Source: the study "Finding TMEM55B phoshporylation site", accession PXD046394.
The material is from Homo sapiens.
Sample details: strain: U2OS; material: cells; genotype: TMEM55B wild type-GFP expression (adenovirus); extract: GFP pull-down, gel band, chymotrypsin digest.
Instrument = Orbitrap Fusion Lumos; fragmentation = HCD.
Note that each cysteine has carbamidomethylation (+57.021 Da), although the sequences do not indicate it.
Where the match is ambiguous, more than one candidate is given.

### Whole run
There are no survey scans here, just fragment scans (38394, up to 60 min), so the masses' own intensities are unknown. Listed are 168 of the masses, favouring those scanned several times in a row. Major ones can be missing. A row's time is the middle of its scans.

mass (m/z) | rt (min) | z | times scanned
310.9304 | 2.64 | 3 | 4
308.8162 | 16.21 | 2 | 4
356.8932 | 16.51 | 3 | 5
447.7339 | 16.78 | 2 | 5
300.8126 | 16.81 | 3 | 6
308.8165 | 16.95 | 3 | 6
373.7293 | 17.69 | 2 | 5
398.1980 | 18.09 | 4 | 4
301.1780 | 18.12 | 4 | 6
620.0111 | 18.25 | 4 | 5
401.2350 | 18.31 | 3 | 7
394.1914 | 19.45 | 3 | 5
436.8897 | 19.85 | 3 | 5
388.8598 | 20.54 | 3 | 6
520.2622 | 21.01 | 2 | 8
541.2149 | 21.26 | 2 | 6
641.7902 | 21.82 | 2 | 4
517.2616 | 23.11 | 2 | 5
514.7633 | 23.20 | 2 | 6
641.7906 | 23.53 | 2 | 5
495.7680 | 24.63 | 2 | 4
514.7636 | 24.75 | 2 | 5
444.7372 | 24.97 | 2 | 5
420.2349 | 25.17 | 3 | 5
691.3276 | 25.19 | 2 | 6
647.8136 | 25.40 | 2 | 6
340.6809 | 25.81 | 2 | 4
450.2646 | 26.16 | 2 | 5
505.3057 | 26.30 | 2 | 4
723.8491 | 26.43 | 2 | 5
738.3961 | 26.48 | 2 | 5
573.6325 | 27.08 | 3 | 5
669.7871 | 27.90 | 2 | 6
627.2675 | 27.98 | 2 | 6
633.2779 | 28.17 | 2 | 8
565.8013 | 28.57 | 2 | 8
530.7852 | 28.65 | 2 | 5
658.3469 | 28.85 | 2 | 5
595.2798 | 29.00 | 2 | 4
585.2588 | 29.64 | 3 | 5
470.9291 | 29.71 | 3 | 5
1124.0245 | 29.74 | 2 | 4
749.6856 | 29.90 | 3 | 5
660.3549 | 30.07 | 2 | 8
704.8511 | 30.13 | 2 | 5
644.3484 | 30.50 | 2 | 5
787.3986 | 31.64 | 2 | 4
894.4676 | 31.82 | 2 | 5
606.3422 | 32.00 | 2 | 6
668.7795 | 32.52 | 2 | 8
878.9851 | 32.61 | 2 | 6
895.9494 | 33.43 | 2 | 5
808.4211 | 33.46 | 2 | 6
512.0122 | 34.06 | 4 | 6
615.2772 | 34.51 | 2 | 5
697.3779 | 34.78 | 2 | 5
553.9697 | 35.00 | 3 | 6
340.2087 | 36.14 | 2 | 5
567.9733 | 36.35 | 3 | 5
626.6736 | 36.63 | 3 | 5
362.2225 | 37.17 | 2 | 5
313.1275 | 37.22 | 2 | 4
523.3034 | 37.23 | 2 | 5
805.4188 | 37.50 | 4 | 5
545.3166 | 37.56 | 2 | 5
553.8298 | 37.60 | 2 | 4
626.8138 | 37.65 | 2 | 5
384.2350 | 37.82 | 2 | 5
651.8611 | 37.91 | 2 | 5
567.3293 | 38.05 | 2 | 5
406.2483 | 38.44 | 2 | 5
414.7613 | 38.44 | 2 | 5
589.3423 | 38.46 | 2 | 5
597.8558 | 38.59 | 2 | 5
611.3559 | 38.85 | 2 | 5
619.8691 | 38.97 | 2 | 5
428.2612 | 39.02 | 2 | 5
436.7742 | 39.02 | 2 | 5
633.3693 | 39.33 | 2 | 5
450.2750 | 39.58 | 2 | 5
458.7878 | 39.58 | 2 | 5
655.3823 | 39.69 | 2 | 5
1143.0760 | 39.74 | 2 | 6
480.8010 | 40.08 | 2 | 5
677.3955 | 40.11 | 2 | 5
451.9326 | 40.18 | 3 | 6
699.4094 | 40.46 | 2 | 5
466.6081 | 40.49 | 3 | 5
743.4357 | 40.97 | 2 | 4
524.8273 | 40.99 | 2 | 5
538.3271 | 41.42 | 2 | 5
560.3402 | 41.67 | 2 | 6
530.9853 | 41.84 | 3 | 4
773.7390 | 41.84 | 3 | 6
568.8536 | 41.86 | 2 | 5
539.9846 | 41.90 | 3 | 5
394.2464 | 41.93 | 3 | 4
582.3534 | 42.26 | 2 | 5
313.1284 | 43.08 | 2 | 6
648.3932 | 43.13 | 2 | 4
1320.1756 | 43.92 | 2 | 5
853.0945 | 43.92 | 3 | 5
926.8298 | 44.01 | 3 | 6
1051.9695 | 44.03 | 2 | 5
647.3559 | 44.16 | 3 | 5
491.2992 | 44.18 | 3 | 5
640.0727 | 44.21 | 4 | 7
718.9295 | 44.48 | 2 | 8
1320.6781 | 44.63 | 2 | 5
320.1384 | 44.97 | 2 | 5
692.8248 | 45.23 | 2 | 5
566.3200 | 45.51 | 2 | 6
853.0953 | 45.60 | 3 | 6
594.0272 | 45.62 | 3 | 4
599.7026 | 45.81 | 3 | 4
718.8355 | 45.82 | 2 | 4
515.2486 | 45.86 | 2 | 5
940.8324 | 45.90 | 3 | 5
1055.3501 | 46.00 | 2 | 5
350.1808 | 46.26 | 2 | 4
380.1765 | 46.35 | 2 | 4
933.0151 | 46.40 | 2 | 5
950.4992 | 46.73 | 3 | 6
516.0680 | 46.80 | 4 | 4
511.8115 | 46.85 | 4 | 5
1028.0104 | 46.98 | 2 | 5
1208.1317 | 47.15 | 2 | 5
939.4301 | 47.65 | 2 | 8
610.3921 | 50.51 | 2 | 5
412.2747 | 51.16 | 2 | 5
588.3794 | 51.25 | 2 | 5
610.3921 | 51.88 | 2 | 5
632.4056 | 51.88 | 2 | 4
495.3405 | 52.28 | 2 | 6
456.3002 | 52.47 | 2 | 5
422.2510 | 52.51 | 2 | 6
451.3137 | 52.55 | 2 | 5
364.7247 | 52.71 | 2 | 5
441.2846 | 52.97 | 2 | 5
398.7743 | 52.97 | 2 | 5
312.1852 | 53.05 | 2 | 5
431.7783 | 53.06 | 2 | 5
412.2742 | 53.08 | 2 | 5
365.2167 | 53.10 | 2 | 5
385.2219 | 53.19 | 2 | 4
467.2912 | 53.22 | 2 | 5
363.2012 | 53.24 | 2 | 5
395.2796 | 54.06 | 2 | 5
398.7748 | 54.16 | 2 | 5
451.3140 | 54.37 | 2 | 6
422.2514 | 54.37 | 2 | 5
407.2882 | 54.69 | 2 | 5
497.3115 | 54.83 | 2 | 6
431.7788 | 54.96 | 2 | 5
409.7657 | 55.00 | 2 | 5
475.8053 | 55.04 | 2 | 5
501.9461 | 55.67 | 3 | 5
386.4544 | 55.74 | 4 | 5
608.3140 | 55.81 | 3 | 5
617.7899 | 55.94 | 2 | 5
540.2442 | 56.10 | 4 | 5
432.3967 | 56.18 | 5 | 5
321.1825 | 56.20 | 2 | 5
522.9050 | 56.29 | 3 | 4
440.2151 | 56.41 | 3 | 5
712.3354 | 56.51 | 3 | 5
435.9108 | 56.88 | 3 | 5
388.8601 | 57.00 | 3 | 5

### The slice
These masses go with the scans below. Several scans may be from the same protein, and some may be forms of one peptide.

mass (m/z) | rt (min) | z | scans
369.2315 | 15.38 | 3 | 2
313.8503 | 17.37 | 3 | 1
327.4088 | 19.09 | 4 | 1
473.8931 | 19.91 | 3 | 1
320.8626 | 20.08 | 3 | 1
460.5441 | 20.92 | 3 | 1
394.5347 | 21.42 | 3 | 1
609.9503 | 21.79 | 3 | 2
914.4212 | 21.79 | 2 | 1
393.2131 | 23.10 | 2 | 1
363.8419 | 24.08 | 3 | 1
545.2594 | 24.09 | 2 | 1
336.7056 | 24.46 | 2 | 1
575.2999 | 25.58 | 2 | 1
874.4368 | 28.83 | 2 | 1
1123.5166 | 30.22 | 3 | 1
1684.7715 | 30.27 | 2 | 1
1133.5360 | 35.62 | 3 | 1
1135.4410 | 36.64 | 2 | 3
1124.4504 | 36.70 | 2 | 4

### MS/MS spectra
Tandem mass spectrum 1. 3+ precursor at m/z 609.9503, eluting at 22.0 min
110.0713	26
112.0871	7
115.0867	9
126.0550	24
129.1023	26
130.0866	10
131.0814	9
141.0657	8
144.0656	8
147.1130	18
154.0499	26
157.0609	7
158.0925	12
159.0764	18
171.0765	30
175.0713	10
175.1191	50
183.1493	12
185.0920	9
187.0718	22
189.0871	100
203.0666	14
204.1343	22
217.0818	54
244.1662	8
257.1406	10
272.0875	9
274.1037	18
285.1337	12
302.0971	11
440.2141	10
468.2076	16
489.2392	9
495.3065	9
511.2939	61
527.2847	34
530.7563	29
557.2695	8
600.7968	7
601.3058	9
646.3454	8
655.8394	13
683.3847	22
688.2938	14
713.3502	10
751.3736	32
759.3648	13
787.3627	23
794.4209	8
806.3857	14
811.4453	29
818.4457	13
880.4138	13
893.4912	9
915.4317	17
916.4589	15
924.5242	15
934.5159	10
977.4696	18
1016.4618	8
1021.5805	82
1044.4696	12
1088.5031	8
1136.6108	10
Peptide call: SEGEDSSDPLQRPPEGK
Confidence: 99%
Protein: Melanoma-associated antigen C1 (MAGEC1, O60732)
Marked peaks:
* 189.0871 = a(2)
* 1021.5805 = y(9)
* 511.2939 = y(9)++
* 217.0818 = b(2)
* 527.2847 = y(5)
* 811.4453 = y(7)
* 129.1023 = y(1)-H2O
* 683.3847 = y(6)
* 187.0718 = int. EG
* 204.1343 = y(2)
* 159.0764 = int. EG-CO
* 147.1130 = y(1)
* 274.1037 = b(3)
* 924.5242 = y(8)
* 806.3857 = y(15)++
* 203.0666 = int. DS
* 655.8394 = y(12)++
* 302.0971 = int. GED
* 175.0713 = int. SS
* 1136.6108 = y(10)
* 130.0866 = y(1)-NH3
* 713.3502 = y(13)++
* 495.3065 = int. PLQR
* 794.4209 = y(7)-NH3
* 157.0609 = int. SS-H2O
* 112.0871 = immonium R-NH3

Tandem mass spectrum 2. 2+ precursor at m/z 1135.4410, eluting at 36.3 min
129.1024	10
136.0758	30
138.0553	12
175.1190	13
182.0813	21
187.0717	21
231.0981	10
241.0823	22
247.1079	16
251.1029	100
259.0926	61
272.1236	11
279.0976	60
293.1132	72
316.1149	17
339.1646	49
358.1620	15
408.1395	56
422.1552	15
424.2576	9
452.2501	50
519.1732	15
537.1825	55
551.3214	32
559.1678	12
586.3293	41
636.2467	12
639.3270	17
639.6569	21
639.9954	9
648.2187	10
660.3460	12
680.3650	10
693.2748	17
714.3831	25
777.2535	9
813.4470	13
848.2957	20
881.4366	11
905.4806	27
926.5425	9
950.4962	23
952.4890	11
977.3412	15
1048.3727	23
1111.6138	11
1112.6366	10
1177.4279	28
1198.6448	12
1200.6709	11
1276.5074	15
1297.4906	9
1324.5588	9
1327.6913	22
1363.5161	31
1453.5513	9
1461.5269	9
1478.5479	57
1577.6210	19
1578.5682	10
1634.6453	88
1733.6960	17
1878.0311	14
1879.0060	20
Peptide call: DYEEVGVDSVEAEAEEGEEY + a sodium ion in place of a proton (+21.982 Da) (site open)
Confidence: 90%
Protein: Tubulin alpha-3C chain (TUBA3C, P0DPH7)
Marked peaks:
* 251.1029 = a(2)
* 1634.6453 = y(15)
* 293.1132 = y(2)-H2O
* 259.0926 = int. EE
* 279.0976 = b(2)
* 1478.5479 = y(13)
* 408.1395 = b(3)
* 537.1825 = b(4)
* 1363.5161 = y(12)
* 136.0758 = immonium Y
* 1177.4279 = y(10)
* 1048.3727 = y(9)
* 241.0823 = int. EE-H2O
* 187.0717 = int. EG
* 182.0813 = y(1)
* 848.2957 = y(7)
* 1577.6210 = y(14)
* 1733.6960 = y(16)
* 693.2748 = b(6)
* 316.1149 = int. EEG
* 1276.5074 = y(11)
* 977.3412 = y(8)
* 358.1620 = int. EEV
* 422.1552 = int. YEE
* 519.1732 = y(4)
* 636.2467 = b(5)
* 272.1236 = int. GVD
* 648.2187 = y(5)
* 231.0981 = int. EE-CO
* 777.2535 = y(6)

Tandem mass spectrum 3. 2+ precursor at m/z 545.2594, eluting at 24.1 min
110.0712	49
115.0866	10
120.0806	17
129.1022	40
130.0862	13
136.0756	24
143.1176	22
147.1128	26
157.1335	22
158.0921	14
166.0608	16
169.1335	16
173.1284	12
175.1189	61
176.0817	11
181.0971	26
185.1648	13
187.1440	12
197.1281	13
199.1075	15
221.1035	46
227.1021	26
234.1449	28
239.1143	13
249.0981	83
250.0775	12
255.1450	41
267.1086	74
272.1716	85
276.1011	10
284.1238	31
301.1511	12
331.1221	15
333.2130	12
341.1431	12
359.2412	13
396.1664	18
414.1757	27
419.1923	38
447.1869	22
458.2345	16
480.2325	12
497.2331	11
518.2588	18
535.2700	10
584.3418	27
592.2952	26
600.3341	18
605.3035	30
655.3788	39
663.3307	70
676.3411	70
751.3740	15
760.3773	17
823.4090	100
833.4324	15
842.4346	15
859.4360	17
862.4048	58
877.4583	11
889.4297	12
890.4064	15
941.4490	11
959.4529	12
Peptide call: EHFAFGEPR
Confidence: 99%
Protein: Melanoma-associated antigen C1 (MAGEC1, O60732)
Marked peaks:
* 823.4090 = y(7)
* 272.1716 = y(2)
* 249.0981 = b(2)-H2O
* 267.1086 = b(2)
* 676.3411 = y(6)
* 175.1189 = y(1)
* 110.0712 = immonium H
* 255.1450 = y(2)-NH3
* 284.1238 = int. GEP
* 605.3035 = y(5)
* 414.1757 = b(3)
* 227.1021 = int. EP
* 396.1664 = b(3)-H2O
* 120.0806 = immonium F
* 458.2345 = y(4)
* 199.1075 = int. EP-CO
* 158.0921 = y(1)-NH3
* 239.1143 = a(2)
Apparently also in the isolation window: KADIGVAM(+15.99)GIAGSDVSK, 3+, precursor 545.62. Ions: y(1) 147.1128, y(2) 234.1449, y(3) 333.2130, y(5) 535.2700, b(6) 584.3418, y(6) 592.2952, b(7) 655.3788, y(7) 663.3307, y(9) 833.4324, b(9) 859.4360

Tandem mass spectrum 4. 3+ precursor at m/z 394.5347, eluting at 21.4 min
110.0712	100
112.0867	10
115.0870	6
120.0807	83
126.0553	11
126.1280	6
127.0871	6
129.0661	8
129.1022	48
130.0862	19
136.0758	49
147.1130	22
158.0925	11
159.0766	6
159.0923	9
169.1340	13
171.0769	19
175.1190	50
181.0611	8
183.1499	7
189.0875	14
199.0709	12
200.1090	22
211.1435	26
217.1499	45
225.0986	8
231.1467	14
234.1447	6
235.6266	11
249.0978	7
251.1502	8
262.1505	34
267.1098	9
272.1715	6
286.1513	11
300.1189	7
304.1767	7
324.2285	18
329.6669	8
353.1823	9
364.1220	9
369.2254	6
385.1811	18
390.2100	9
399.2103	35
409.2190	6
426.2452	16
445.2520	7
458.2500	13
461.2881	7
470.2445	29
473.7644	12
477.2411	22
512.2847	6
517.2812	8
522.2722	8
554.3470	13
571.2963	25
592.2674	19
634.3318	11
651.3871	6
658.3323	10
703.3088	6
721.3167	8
Peptide call: M(+15.99)SGVRPQSFR via the M+1 peak
Confidence: 80%
Alternative assignments: other [20%]
Protein: Prolyl 3-hydroxylase 3 (P3H3, Q8IVL6), if the peptide is right
Marked peaks:
* 120.0807 = immonium F
* 175.1190 = y(1)
* 171.0769 = b(2)-CH4SO
* 473.7644 = y(8)++
* 158.0925 = y(1)-NH3
* 634.3318 = y(5)
* 112.0867 = immonium R-NH3
* 517.2812 = y(9)++
* 445.2520 = y(7)++
* 304.1767 = y(2)-H2O
* 409.2190 = y(3)

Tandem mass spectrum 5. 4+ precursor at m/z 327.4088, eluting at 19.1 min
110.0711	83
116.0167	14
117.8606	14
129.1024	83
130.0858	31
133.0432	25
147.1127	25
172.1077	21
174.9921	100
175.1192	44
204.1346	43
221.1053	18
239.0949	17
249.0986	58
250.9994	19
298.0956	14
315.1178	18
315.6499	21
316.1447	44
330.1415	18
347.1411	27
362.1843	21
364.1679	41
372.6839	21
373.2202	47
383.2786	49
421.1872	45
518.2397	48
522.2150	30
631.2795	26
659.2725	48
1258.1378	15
Peptide call: no peptide assigned

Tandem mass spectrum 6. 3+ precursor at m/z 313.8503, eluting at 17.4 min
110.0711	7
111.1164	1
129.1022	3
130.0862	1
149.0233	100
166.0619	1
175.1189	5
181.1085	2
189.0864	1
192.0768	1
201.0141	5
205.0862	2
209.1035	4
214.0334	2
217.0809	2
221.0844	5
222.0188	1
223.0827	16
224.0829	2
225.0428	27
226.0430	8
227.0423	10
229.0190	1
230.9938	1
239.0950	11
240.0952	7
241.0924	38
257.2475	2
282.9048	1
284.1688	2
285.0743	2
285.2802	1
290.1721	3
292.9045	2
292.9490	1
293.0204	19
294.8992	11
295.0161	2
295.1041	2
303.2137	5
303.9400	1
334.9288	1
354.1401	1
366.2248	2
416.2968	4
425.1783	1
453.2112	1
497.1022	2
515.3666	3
Peptide call: AHSEVIKR
Confidence: 90%
Protein: Melanoma-associated antigen C1 (MAGEC1, O60732)
Marked peaks:
* 110.0711 = immonium H
* 175.1189 = y(1)
* 303.2137 = y(2)
* 416.2968 = y(3)
* 209.1035 = b(2)
* 290.1721 = y(7)+++
* 515.3666 = y(4)
* 181.1085 = a(2)
* 366.2248 = y(6)++
* 425.1783 = b(4)

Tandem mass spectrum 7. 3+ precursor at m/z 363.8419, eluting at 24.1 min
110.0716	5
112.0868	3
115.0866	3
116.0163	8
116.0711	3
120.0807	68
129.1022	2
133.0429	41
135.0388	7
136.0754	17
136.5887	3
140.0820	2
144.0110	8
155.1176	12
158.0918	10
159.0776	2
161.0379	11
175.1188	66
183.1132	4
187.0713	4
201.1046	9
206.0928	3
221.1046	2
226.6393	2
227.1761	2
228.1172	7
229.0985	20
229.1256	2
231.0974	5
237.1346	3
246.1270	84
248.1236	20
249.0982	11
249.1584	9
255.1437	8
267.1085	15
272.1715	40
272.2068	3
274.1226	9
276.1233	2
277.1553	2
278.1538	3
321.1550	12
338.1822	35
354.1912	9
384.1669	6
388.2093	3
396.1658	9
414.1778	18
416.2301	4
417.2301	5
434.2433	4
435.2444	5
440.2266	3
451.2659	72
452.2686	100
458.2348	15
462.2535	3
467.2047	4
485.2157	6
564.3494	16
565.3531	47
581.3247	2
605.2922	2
The same neutral mass as scan 3, at another charge and at about the same time. Recurring here: scan 3's b(2), b(3), y(1), y(2) and y(4).
Peptide call: EHFAFGEPR
Confidence: 99%
Protein: Melanoma-associated antigen C1 (MAGEC1, O60732)
Marked peaks:
* 120.0807 = immonium F
* 175.1188 = y(1)
* 272.1715 = y(2)
* 414.1778 = b(3)
* 267.1085 = b(2)
* 458.2348 = y(4)
* 249.0982 = b(2)-H2O
* 158.0918 = y(1)-NH3
* 396.1658 = b(3)-H2O
* 255.1437 = y(2)-NH3
* 485.2157 = b(4)
* 110.0716 = immonium H
* 467.2047 = b(4)-H2O
* 440.2266 = y(4)-H2O
* 112.0868 = immonium R-NH3
* 136.5887 = y(2)++
* 221.1046 = y(4)-NH3++

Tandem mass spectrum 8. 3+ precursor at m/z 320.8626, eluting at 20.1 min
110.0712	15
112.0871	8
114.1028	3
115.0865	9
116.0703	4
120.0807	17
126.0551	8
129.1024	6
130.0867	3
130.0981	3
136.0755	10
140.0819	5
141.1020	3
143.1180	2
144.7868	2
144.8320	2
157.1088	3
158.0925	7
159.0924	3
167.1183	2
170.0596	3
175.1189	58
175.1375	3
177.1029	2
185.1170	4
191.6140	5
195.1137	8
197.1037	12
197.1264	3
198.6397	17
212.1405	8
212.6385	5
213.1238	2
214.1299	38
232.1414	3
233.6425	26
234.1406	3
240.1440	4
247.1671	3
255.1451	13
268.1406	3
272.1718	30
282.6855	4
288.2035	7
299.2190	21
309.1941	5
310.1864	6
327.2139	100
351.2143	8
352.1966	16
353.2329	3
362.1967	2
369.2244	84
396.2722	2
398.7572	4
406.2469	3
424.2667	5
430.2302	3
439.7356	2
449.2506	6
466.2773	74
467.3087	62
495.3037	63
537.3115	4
Peptide call: GRLPAPPPR
Confidence: 99%
Protein: V-type proton ATPase 116 kDa subunit a 3 (TCIRG1, Q13488)
Marked peaks:
* 327.2139 = b(3)
* 369.2244 = y(3)
* 466.2773 = y(4)
* 495.3037 = b(5)
* 467.3087 = a(5)
* 175.1189 = y(1)
* 214.1299 = b(2)
* 272.1718 = y(2)
* 233.6425 = y(4)++
* 299.2190 = a(3)
* 352.1966 = y(3)-NH3
* 255.1451 = y(2)-NH3
* 197.1037 = b(2)-NH3
* 351.2143 = y(3)-H2O
* 195.1137 = int. PP
* 112.0871 = immonium R-NH3
* 158.0925 = y(1)-NH3
* 310.1864 = b(3)-NH3
* 449.2506 = y(4)-NH3
* 424.2667 = b(4)
* 212.6385 = b(4)++
* 185.1170 = y(3)++
* 537.3115 = y(5)
* 157.1088 = y(1)-H2O
* 396.2722 = a(4)
* 167.1183 = int. PP-CO

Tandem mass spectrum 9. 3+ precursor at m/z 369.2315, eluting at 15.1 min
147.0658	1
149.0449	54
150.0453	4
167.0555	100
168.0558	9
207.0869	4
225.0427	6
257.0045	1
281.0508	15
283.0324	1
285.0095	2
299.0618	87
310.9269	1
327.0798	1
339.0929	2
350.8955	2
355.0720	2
Peptide call: not identified

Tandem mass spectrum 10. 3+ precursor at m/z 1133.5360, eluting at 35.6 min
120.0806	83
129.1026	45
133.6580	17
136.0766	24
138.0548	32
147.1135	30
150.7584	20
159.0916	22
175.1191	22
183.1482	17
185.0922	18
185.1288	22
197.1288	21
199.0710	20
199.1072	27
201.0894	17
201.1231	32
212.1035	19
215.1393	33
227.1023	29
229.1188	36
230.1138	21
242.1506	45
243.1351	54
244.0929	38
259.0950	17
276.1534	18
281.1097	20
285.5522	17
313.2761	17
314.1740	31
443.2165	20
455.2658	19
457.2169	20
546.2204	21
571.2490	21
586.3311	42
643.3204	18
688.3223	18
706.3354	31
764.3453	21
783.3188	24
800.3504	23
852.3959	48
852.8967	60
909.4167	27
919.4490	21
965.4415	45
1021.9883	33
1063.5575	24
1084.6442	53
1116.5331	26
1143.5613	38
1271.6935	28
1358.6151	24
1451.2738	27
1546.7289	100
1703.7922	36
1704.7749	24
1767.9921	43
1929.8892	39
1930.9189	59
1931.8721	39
Peptide call: IENEENAIEAIELPEPEAMELERVDEEEK via the M+1 peak
Confidence: 90%
Protein: Small subunit processome component 20 homolog (UTP20, O75691)
Marked peaks:
* 852.8967 = y(14)++ isotope
* 243.1351 = b(2)
* 852.3959 = y(14)++
* 965.4415 = y(16)++
* 129.1026 = y(1)-H2O
* 1929.8892 = y(16)
* 1703.7922 = y(14)
* 215.1393 = a(2)
* 1021.9883 = y(17)++
* 147.1135 = y(1)
* 783.3188 = b(7)-NH3
* 800.3504 = b(7)
* 276.1534 = y(2)

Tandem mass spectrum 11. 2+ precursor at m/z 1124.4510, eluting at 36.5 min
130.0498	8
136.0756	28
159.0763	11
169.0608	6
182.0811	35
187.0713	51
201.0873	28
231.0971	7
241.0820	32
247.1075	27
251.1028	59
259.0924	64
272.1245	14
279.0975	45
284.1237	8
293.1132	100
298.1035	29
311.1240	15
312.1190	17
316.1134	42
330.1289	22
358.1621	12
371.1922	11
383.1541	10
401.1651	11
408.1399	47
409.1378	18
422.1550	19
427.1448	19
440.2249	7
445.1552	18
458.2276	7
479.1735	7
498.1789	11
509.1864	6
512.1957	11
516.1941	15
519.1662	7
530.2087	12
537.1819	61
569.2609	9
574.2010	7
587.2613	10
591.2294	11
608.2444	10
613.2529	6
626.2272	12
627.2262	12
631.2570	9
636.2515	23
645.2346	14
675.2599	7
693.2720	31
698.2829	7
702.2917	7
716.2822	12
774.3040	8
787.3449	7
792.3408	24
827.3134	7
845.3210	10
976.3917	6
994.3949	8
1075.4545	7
Compared with scan 2, the neutral mass is about 21.98 Da lighter. The peaks in common include that scan's b(2), b(3), b(4), b(5), b(6) and y(1). Moved by the same mass: scan 2's y(5) to 626.2272.
Peptide call: DYEEVGVDSVEAEAEEGEEY
Confidence: 99%
Protein: Tubulin alpha-3C chain (TUBA3C, P0DPH7)
Marked peaks:
* 293.1132 = y(2)-H2O
* 259.0924 = int. EE
* 537.1819 = b(4)
* 251.1028 = a(2)
* 187.0713 = int. EG
* 408.1399 = b(3)
* 279.0975 = b(2)
* 316.1134 = int. EEG
* 182.0811 = y(1)
* 241.0820 = int. EE-H2O
* 693.2720 = b(6)
* 298.1035 = int. EEG-H2O
* 201.0873 = int. EA
* 136.0756 = immonium Y
* 792.3408 = b(7)
* 636.2515 = b(5)
* 330.1289 = int. EAE
* 422.1550 = y(3)-H2O
* 445.1552 = int. EEGE
* 312.1190 = int. EAE-H2O
* 311.1240 = y(2)
* 272.1245 = int. GVD
* 358.1621 = int. EEV
* 626.2272 = y(5)
* 401.1651 = int. EAEA
* 159.0763 = int. EG-CO
* 371.1922 = int. VGVD
* 994.3949 = b(9)
* 479.1735 = y(4)-H2O
* 1075.4545 = b(10)-H2O
* 675.2599 = b(6)-H2O
* 231.0971 = int. EE-CO
* 976.3917 = b(9)-H2O
* 169.0608 = int. EG-H2O
* 509.1864 = a(4)

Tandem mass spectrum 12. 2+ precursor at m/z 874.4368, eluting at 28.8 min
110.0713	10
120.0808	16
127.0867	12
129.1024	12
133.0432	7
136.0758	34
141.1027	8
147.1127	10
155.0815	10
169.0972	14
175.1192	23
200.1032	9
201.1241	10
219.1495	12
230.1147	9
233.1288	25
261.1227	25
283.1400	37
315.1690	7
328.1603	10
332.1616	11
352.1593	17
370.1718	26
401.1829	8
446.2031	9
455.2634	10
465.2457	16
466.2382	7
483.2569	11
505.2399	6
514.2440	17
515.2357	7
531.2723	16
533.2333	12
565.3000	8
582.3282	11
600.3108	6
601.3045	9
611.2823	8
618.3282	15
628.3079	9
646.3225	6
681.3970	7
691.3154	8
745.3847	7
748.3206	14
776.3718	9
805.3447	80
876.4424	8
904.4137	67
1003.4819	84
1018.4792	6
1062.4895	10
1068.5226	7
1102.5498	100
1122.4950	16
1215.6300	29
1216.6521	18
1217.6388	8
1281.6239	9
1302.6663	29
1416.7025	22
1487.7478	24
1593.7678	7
Peptide call: YPANSIVVVGGCPVCR
Confidence: 99%
Protein: Membrane protein BRI3 (BRI3, O95415)
Marked peaks:
* 1102.5498 = y(10)
* 1003.4819 = y(9)
* 805.3447 = y(7)
* 904.4137 = y(8)
* 283.1400 = int. PAN
* 136.0758 = immonium Y
* 1302.6663 = y(12)
* 1215.6300 = y(11)
* 370.1718 = int. PANS
* 233.1288 = a(2)
* 261.1227 = b(2)
* 1487.7478 = y(14)
* 175.1192 = y(1)
* 1416.7025 = y(13)
* 514.2440 = y(4)-NH3
* 531.2723 = y(4)
* 618.3282 = a(6)
* 169.0972 = int. PA
* 748.3206 = y(6)
* 533.2333 = b(5)
* 483.2569 = int. PANSI
* 332.1616 = b(3)
* 582.3282 = int. PANSIV
* 201.1241 = int. SI
* 628.3079 = b(6)-H2O
* 446.2031 = b(4)
* 141.1027 = int. PA-CO
* 315.1690 = int. NSI
* 745.3847 = b(7)
* 133.0432 = immonium C(cam)
* 505.2399 = a(5)
* 646.3225 = b(6)

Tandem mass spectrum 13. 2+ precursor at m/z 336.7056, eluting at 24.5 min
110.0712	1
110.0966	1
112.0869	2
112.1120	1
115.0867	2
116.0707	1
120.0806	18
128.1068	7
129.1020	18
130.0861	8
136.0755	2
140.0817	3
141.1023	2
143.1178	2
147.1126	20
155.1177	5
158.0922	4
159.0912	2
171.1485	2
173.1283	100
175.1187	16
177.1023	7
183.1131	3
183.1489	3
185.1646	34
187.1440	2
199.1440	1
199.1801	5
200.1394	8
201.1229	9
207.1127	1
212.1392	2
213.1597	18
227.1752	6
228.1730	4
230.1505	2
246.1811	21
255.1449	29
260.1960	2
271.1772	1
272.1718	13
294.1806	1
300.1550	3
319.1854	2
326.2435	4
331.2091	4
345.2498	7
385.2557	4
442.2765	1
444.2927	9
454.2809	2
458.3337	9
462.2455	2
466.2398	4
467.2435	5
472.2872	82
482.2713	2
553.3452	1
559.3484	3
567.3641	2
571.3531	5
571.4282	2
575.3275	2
Peptide call: KAGTPAK
Confidence: 55%
Alternative assignments: other [45%]
Protein: Troponin T, fast skeletal muscle (TNNT3, P45378), if the peptide is right
Marked peaks:
* 147.1126 = y(1)
* 129.1020 = y(1)-H2O
* 201.1229 = y(2)-NH3
* 200.1394 = b(2)
* 130.0861 = y(1)-NH3
* 183.1131 = b(2)-NH3

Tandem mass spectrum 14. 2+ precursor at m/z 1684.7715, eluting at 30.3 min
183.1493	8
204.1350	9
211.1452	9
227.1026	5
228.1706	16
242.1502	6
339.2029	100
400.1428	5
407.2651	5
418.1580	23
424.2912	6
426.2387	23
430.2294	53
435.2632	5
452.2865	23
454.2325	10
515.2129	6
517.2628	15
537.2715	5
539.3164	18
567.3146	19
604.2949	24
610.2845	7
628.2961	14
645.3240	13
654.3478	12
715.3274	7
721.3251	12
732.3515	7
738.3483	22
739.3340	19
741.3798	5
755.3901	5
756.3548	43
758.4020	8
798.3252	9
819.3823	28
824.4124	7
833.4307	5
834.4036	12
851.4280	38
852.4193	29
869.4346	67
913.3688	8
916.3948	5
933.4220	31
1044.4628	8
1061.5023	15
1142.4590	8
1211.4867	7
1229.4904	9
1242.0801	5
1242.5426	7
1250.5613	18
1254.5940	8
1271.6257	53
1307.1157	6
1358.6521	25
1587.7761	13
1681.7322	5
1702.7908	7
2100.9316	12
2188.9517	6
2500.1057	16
Peptide call: DSQSPLQIPQSSPEGDDTQSPLQNSQSSPEGK
Confidence: 99%
Protein: Melanoma-associated antigen C1 (MAGEC1, O60732)
Marked peaks:
* 339.2029 = int. PLQ
* 869.4346 = b(8)
* 1271.6257 = y(12)
* 430.2294 = y(4)
* 756.3548 = b(7)
* 851.4280 = b(8)-H2O
* 933.4220 = y(9)
* 852.4193 = b(8)-NH3
* 819.3823 = y(8)
* 1358.6521 = y(13)
* 604.2949 = y(6)
* 426.2387 = int. QSPL
* 418.1580 = b(4)
* 452.2865 = int. PLQI
* 738.3483 = b(7)-H2O
* 739.3340 = b(7)-NH3
* 1250.5613 = y(24)++
* 2500.1057 = y(24)
* 517.2628 = y(5)
* 1061.5023 = y(10)
* 628.2961 = b(6)
* 1587.7761 = y(15)
* 2100.9316 = y(20)
* 204.1350 = y(2)
* 211.1452 = int. PL
* 1044.4628 = y(10)-NH3
* 183.1493 = int. PL-CO
* 1254.5940 = y(12)-NH3
* 732.3515 = y(7)
* 1702.7908 = y(16)
* 715.3274 = y(7)-NH3
* 610.2845 = b(6)-H2O
* 515.2129 = b(5)
* 242.1502 = int. LQ
* 1307.1157 = y(25)++
* 916.3948 = y(9)-NH3
* 400.1428 = b(4)-H2O
* 227.1026 = int. PE

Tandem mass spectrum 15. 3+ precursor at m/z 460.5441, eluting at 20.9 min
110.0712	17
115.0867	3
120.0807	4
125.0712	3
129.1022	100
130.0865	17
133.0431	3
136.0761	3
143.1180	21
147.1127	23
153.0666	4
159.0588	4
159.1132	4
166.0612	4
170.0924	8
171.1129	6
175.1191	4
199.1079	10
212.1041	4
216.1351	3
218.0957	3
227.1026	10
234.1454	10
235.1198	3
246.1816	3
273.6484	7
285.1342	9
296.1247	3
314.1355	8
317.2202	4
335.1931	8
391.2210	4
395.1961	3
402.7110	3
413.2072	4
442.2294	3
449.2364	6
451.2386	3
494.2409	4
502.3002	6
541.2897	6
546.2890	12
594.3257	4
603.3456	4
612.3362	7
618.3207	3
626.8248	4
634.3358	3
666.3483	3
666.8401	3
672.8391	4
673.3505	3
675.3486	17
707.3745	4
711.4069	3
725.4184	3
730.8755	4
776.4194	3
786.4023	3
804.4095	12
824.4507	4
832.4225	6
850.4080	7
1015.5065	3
Peptide call: NMFHSCTGQAVK
Confidence: 99%
Protein: Small subunit processome component 20 homolog (UTP20, O75691)
Marked peaks:
* 129.1022 = y(1)-H2O
* 147.1127 = y(1)
* 110.0712 = immonium H
* 130.0865 = y(1)-NH3
* 850.4080 = y(8)
* 502.3002 = y(5)
* 317.2202 = y(3)
* 159.1132 = y(3)++
* 120.0807 = immonium F
* 603.3456 = y(6)
* 494.2409 = y(9)++
* 133.0431 = immonium C(cam)
* 246.1816 = y(2)
* 218.0957 = a(2)
Apparently also in the isolation window: LGIKPESVQPHRPTTNPNTSK, 5+, precursor 461.05. Ions: b(2) 171.1129, y(2) 234.1454, y(3) 335.1931, y(4) 449.2364, y(5) 546.2890, b(7) 725.4184

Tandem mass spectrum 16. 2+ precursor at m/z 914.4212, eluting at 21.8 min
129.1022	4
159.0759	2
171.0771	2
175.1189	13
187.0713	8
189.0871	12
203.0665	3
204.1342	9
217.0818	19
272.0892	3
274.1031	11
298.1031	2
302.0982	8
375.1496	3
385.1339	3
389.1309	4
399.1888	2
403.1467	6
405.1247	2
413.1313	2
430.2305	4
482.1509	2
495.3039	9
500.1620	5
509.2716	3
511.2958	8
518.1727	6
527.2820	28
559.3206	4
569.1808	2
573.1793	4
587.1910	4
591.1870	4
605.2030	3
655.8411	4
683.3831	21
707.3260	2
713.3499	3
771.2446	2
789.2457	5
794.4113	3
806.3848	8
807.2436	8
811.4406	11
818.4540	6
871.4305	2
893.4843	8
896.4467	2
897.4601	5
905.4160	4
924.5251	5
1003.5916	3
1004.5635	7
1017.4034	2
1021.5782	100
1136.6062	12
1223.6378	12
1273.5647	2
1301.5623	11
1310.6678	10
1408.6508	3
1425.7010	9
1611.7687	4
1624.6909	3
Same neutral mass as scan 1, at another charge and at about the same time. Recurring here: scan 1's y(7), y(8), y(9), y(9)++, y(10), y(12)++, y(13)++ and y(15)++.
Peptide call: SEGEDSSDPLQRPPEGK
Confidence: 99%
Protein: Melanoma-associated antigen C1 (MAGEC1, O60732)
Marked peaks:
* 1021.5782 = y(9)
* 527.2820 = y(5)
* 683.3831 = y(6)
* 217.0818 = b(2)
* 1223.6378 = y(11)
* 1136.6062 = y(10)
* 189.0871 = a(2)
* 274.1031 = b(3)
* 811.4406 = y(7)
* 1301.5623 = b(12)
* 1310.6678 = y(12)
* 1425.7010 = y(13)
* 495.3039 = int. PLQR
* 204.1342 = y(2)
* 187.0713 = int. EG
* 511.2958 = y(9)++
* 302.0982 = int. GED
* 806.3848 = y(15)++
* 403.1467 = b(4)
* 518.1727 = b(5)
* 789.2457 = b(8)-H2O
* 500.1620 = b(5)-H2O
* 924.5251 = y(8)
* 430.2305 = y(4)
* 587.1910 = b(6)-H2O
* 1611.7687 = y(15)
* 905.4160 = p-H2O++
* 129.1022 = y(1)-H2O
* 389.1309 = int. GEDS
* 655.8411 = y(12)++
* 794.4113 = y(7)-NH3
* 713.3499 = y(13)++
* 203.0665 = int. DS
* 509.2716 = y(5)-H2O
* 375.1496 = a(4)
* 605.2030 = b(6)
* 385.1339 = b(4)-H2O
* 405.1247 = int. DSSD
* 159.0759 = int. EG-CO
* 1017.4034 = b(10)
* 1273.5647 = a(12)

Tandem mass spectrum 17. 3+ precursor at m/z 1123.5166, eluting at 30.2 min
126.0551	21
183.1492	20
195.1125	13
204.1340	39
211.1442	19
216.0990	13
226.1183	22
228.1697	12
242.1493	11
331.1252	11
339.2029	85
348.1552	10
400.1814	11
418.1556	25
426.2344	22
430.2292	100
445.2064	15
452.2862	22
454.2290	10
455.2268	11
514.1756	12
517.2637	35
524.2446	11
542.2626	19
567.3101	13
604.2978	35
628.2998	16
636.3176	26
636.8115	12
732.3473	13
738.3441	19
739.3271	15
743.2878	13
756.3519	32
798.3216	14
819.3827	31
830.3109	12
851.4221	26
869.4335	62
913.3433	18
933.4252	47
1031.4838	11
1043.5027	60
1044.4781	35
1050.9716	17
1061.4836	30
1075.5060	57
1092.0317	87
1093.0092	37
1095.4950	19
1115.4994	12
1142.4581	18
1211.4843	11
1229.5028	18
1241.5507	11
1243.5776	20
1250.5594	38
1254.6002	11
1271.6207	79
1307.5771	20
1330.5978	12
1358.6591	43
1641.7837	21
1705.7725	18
Same neutral mass as scan 14, at another charge and at about the same time. Recurring here: that scan's y(6), y(7), y(8), y(9), y(10), y(12), y(13) and y(24)++.
Peptide call: DSQSPLQIPQSSPEGDDTQSPLQNSQSSPEGK
Confidence: 99%
Protein: Melanoma-associated antigen C1 (MAGEC1, O60732)
Marked peaks:
* 430.2292 = y(4)
* 339.2029 = int. PLQ
* 1271.6207 = y(12)
* 869.4335 = b(8)
* 933.4252 = y(9)
* 1358.6591 = y(13)
* 204.1340 = y(2)
* 1250.5594 = y(24)++
* 604.2978 = y(6)
* 517.2637 = y(5)
* 756.3519 = b(7)
* 819.3827 = y(8)
* 1061.4836 = y(10)
* 636.3176 = y(12)++
* 851.4221 = b(8)-H2O
* 418.1556 = b(4)
* 452.2862 = int. PLQI
* 426.2344 = int. QSPL
* 226.1183 = int. PQ
* 183.1492 = int. PL-CO
* 738.3441 = b(7)-H2O
* 211.1442 = int. PL
* 1050.9716 = y(20)++
* 628.2998 = b(6)
* 739.3271 = b(7)-NH3
* 216.0990 = int. SQ
* 732.3473 = y(7)
* 514.1756 = int. PEGDD
* 400.1814 = int. SQSP
* 1241.5507 = y(24)-H2O++
* 1254.6002 = y(12)-NH3
* 331.1252 = b(3)
* 242.1493 = int. LQ

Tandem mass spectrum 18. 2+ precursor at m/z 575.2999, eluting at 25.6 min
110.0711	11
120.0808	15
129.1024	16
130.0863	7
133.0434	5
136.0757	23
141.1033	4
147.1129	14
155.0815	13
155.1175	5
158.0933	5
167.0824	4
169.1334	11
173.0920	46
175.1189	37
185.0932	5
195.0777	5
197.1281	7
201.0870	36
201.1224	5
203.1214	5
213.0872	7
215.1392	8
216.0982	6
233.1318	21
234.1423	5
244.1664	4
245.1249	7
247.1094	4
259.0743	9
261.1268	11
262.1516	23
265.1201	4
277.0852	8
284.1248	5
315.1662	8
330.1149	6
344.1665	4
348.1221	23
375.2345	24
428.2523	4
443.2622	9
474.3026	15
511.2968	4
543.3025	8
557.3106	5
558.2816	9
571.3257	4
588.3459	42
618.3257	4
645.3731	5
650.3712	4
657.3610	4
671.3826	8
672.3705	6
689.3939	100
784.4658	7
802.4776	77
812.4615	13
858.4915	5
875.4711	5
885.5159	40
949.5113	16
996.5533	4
Peptide call: AEM(+15.99)LTNVISR
Confidence: 99%
Protein: Melanoma-associated antigen C1 (MAGEC1, O60732)
Marked peaks:
* 689.3939 = y(6)
* 802.4776 = y(7)
* 173.0920 = a(2)
* 588.3459 = y(5)
* 885.5159 = y(8)-CH4SO
* 175.1189 = y(1)
* 201.0870 = b(2)
* 375.2345 = y(3)
* 348.1221 = b(3)
* 262.1516 = y(2)
* 233.1318 = int. M(+15.99)L-CO
* 949.5113 = y(8)
* 474.3026 = y(4)
* 261.1268 = int. M(+15.99)L
* 259.0743 = int. EM(+15.99)-H2O
* 543.3025 = p-CH4SO++
* 315.1662 = int. TNV
* 671.3826 = y(6)-H2O
* 215.1392 = int. LT
* 277.0852 = int. EM(+15.99)
* 245.1249 = y(2)-NH3
* 197.1281 = int. LT-H2O
* 784.4658 = y(7)-H2O
* 330.1149 = b(3)-H2O
* 216.0982 = int. TN
* 672.3705 = y(6)-NH3
* 284.1248 = b(3)-CH4SO
* 201.1224 = int. IS
* 158.0933 = y(1)-NH3
* 428.2523 = int. LTNV

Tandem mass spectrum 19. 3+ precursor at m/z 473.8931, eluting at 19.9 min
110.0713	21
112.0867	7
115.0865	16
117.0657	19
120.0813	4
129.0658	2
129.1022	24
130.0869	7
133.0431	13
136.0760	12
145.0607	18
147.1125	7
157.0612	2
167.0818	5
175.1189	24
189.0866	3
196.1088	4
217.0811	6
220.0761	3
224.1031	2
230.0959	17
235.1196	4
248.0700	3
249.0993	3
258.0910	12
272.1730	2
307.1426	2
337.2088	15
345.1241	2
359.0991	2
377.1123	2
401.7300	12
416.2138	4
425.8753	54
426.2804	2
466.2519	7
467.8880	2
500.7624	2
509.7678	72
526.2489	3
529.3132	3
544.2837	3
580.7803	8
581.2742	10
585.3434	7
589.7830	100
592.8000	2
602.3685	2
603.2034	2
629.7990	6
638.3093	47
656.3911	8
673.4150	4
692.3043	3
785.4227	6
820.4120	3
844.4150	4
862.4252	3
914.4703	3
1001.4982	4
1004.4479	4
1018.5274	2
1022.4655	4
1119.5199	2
Peptide call: GSPCSEEAGTLRR
Confidence: 99%
Protein: Fanconi anemia group I protein (FANCI, Q9NVI1)
Marked peaks:
* 589.7830 = y(10)++
* 509.7678 = y(9)++
* 425.8753 = y(11)+++
* 638.3093 = y(11)++
* 175.1189 = y(1)
* 117.0657 = a(2)
* 145.0607 = b(2)
* 230.0959 = int. PC-CO
* 337.2088 = y(6)++
* 133.0431 = immonium C(cam)
* 258.0910 = int. PC
* 401.7300 = y(7)++
* 581.2742 = y(10)-NH3++
* 580.7803 = y(10)-H2O++
* 585.3434 = y(5)-NH3
* 112.0867 = immonium R-NH3
* 466.2519 = y(8)++
* 785.4227 = y(7)-NH3
* 217.0811 = int. SE
* 629.7990 = y(11)-NH3++
* 673.4150 = y(6)
* 1001.4982 = y(9)-NH3
* 189.0866 = int. SE-CO
* 914.4703 = y(8)-NH3
* 248.0700 = int. CS
* 220.0761 = int. CS-CO
* 467.8880 = p-H2O+++
* 129.0658 = int. AG
* 345.1241 = int. SPC
* 603.2034 = int. PCSEE
* 500.7624 = y(9)-H2O++
* 602.3685 = y(5)
* 377.1123 = int. CSE
* 1018.5274 = y(9)
* 359.0991 = int. CSE-H2O
* 224.1031 = b(3)-H2O

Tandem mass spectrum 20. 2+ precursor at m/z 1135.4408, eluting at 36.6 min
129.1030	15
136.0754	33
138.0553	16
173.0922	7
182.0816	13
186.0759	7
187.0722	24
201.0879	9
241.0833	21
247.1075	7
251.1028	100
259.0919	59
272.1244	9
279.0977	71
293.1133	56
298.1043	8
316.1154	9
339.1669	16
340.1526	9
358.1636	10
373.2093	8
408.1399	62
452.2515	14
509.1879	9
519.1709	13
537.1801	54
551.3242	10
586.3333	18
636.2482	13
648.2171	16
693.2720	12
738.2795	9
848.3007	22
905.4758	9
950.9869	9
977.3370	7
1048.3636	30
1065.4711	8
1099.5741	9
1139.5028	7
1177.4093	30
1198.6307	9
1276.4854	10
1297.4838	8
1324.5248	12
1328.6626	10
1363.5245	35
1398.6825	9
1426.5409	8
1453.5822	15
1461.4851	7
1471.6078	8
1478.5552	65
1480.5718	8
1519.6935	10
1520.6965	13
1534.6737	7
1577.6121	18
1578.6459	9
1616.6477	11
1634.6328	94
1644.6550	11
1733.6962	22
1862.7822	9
Same precursor as scan 2 and at about the same time. Shared peaks include scan 2's y(9), y(10), y(11), y(12), y(13), y(14), y(15) and y(16).
Peptide call: DYEEVGVDSVEAEAEEGEEY with a sodium ion in place of a proton (+21.982 Da); the site is not settled
Confidence: 90%
Protein: Tubulin alpha-3C chain (TUBA3C, P0DPH7)
Marked peaks:
* 251.1028 = a(2)
* 1634.6328 = y(15)
* 279.0977 = b(2)
* 1478.5552 = y(13)
* 408.1399 = b(3)
* 259.0919 = int. EE
* 293.1133 = y(2)-H2O
* 537.1801 = b(4)
* 1363.5245 = y(12)
* 136.0754 = immonium Y
* 1177.4093 = y(10)
* 1048.3636 = y(9)
* 187.0722 = int. EG
* 848.3007 = y(7)
* 1733.6962 = y(16)
* 241.0833 = int. EE-H2O
* 1577.6121 = y(14)
* 648.2171 = y(5)
* 182.0816 = y(1)
* 636.2482 = b(5)
* 519.1709 = y(4)
* 693.2720 = b(6)
* 1616.6477 = y(15)-H2O
* 1276.4854 = y(11)
* 358.1636 = int. EEV
* 316.1154 = int. EEG
* 272.1244 = int. GVD
* 340.1526 = int. EEV-H2O
* 201.0879 = int. EA
* 509.1879 = a(4)
* 298.1043 = int. EEG-H2O
* 977.3370 = y(8)
* 173.0922 = int. EA-CO

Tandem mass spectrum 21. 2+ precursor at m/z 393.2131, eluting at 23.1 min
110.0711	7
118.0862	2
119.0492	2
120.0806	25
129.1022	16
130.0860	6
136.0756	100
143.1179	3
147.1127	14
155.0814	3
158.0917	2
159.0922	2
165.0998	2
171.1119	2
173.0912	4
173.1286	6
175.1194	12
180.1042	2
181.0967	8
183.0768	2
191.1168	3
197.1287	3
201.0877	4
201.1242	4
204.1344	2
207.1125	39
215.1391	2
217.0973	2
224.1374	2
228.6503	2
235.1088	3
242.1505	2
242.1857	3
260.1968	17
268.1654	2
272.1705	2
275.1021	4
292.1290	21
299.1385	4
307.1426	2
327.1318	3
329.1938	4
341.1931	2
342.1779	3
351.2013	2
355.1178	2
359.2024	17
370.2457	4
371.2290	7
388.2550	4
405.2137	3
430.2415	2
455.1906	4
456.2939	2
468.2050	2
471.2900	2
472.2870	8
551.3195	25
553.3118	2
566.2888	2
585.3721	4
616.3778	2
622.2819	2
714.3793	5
Peptide call: AYFLGSK
Confidence: 40%
Alternative assignments: SFGLFSK [15%]; other [45%]
Marked peaks (best match):
* 136.0756 = immonium Y
* 207.1125 = a(2)
* 120.0806 = immonium F
* 551.3195 = y(5)
* 129.1022 = y(1)-H2O
* 147.1127 = y(1)
* 130.0860 = y(1)-NH3
* 714.3793 = y(6)
* 235.1088 = b(2)
* 143.1179 = int. LG-CO
* 405.2137 = int. FLGS
* 171.1119 = int. LG
* 217.0973 = b(2)-H2O

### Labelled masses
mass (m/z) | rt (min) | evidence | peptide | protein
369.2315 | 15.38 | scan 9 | unknown | -
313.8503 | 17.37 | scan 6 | AHSEVIKR | MAGEC1
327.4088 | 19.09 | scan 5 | unknown | -
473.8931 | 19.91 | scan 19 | GSPCSEEAGTLRR | FANCI
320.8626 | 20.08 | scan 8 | GRLPAPPPR | TCIRG1
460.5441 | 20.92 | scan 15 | NMFHSCTGQAVK | UTP20
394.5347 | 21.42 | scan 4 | M(+15.99)SGVRPQSFR via the M+1 peak (uncertain) | P3H3, if the peptide is right
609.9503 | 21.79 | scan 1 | SEGEDSSDPLQRPPEGK | MAGEC1
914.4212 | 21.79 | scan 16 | SEGEDSSDPLQRPPEGK | MAGEC1
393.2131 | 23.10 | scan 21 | AYFLGSK (only a guess) | -
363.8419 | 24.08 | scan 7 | EHFAFGEPR | MAGEC1
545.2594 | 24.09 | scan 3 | EHFAFGEPR | MAGEC1
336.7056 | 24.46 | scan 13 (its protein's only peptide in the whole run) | KAGTPAK (uncertain) | TNNT3, if the peptide is right (rests on one peptide)
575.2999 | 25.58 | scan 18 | AEM(+15.99)LTNVISR | MAGEC1
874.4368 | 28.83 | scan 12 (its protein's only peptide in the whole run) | YPANSIVVVGGCPVCR | BRI3 (rests on one peptide)
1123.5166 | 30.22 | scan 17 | DSQSPLQIPQSSPEGDDTQSPLQNSQSSPEGK | MAGEC1
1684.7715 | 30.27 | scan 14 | DSQSPLQIPQSSPEGDDTQSPLQNSQSSPEGK | MAGEC1
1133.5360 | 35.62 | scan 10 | IENEENAIEAIELPEPEAMELERVDEEEK via the M+1 peak | UTP20
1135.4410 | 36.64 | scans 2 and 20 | DYEEVGVDSVEAEAEEGEEY, carrying a sodium ion in place of a proton (+21.982 Da) at an undetermined site | TUBA3C
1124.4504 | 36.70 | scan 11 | DYEEVGVDSVEAEAEEGEEY | TUBA3C

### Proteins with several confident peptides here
- Scans 1, 3, 6, 7, 14, 16, 17 and 18: 5 peptides of Melanoma-associated antigen C1 (MAGEC1, O60732). These scans cover residues 58-106, 932-941, 1033-1041 and 1075-1082 of its 1142 residues.
- Scans 10 and 15: 2 peptides of Small subunit processome component 20 homolog (UTP20, O75691). These scans cover residues 237-248 and 1698-1726 of its 2785 residues.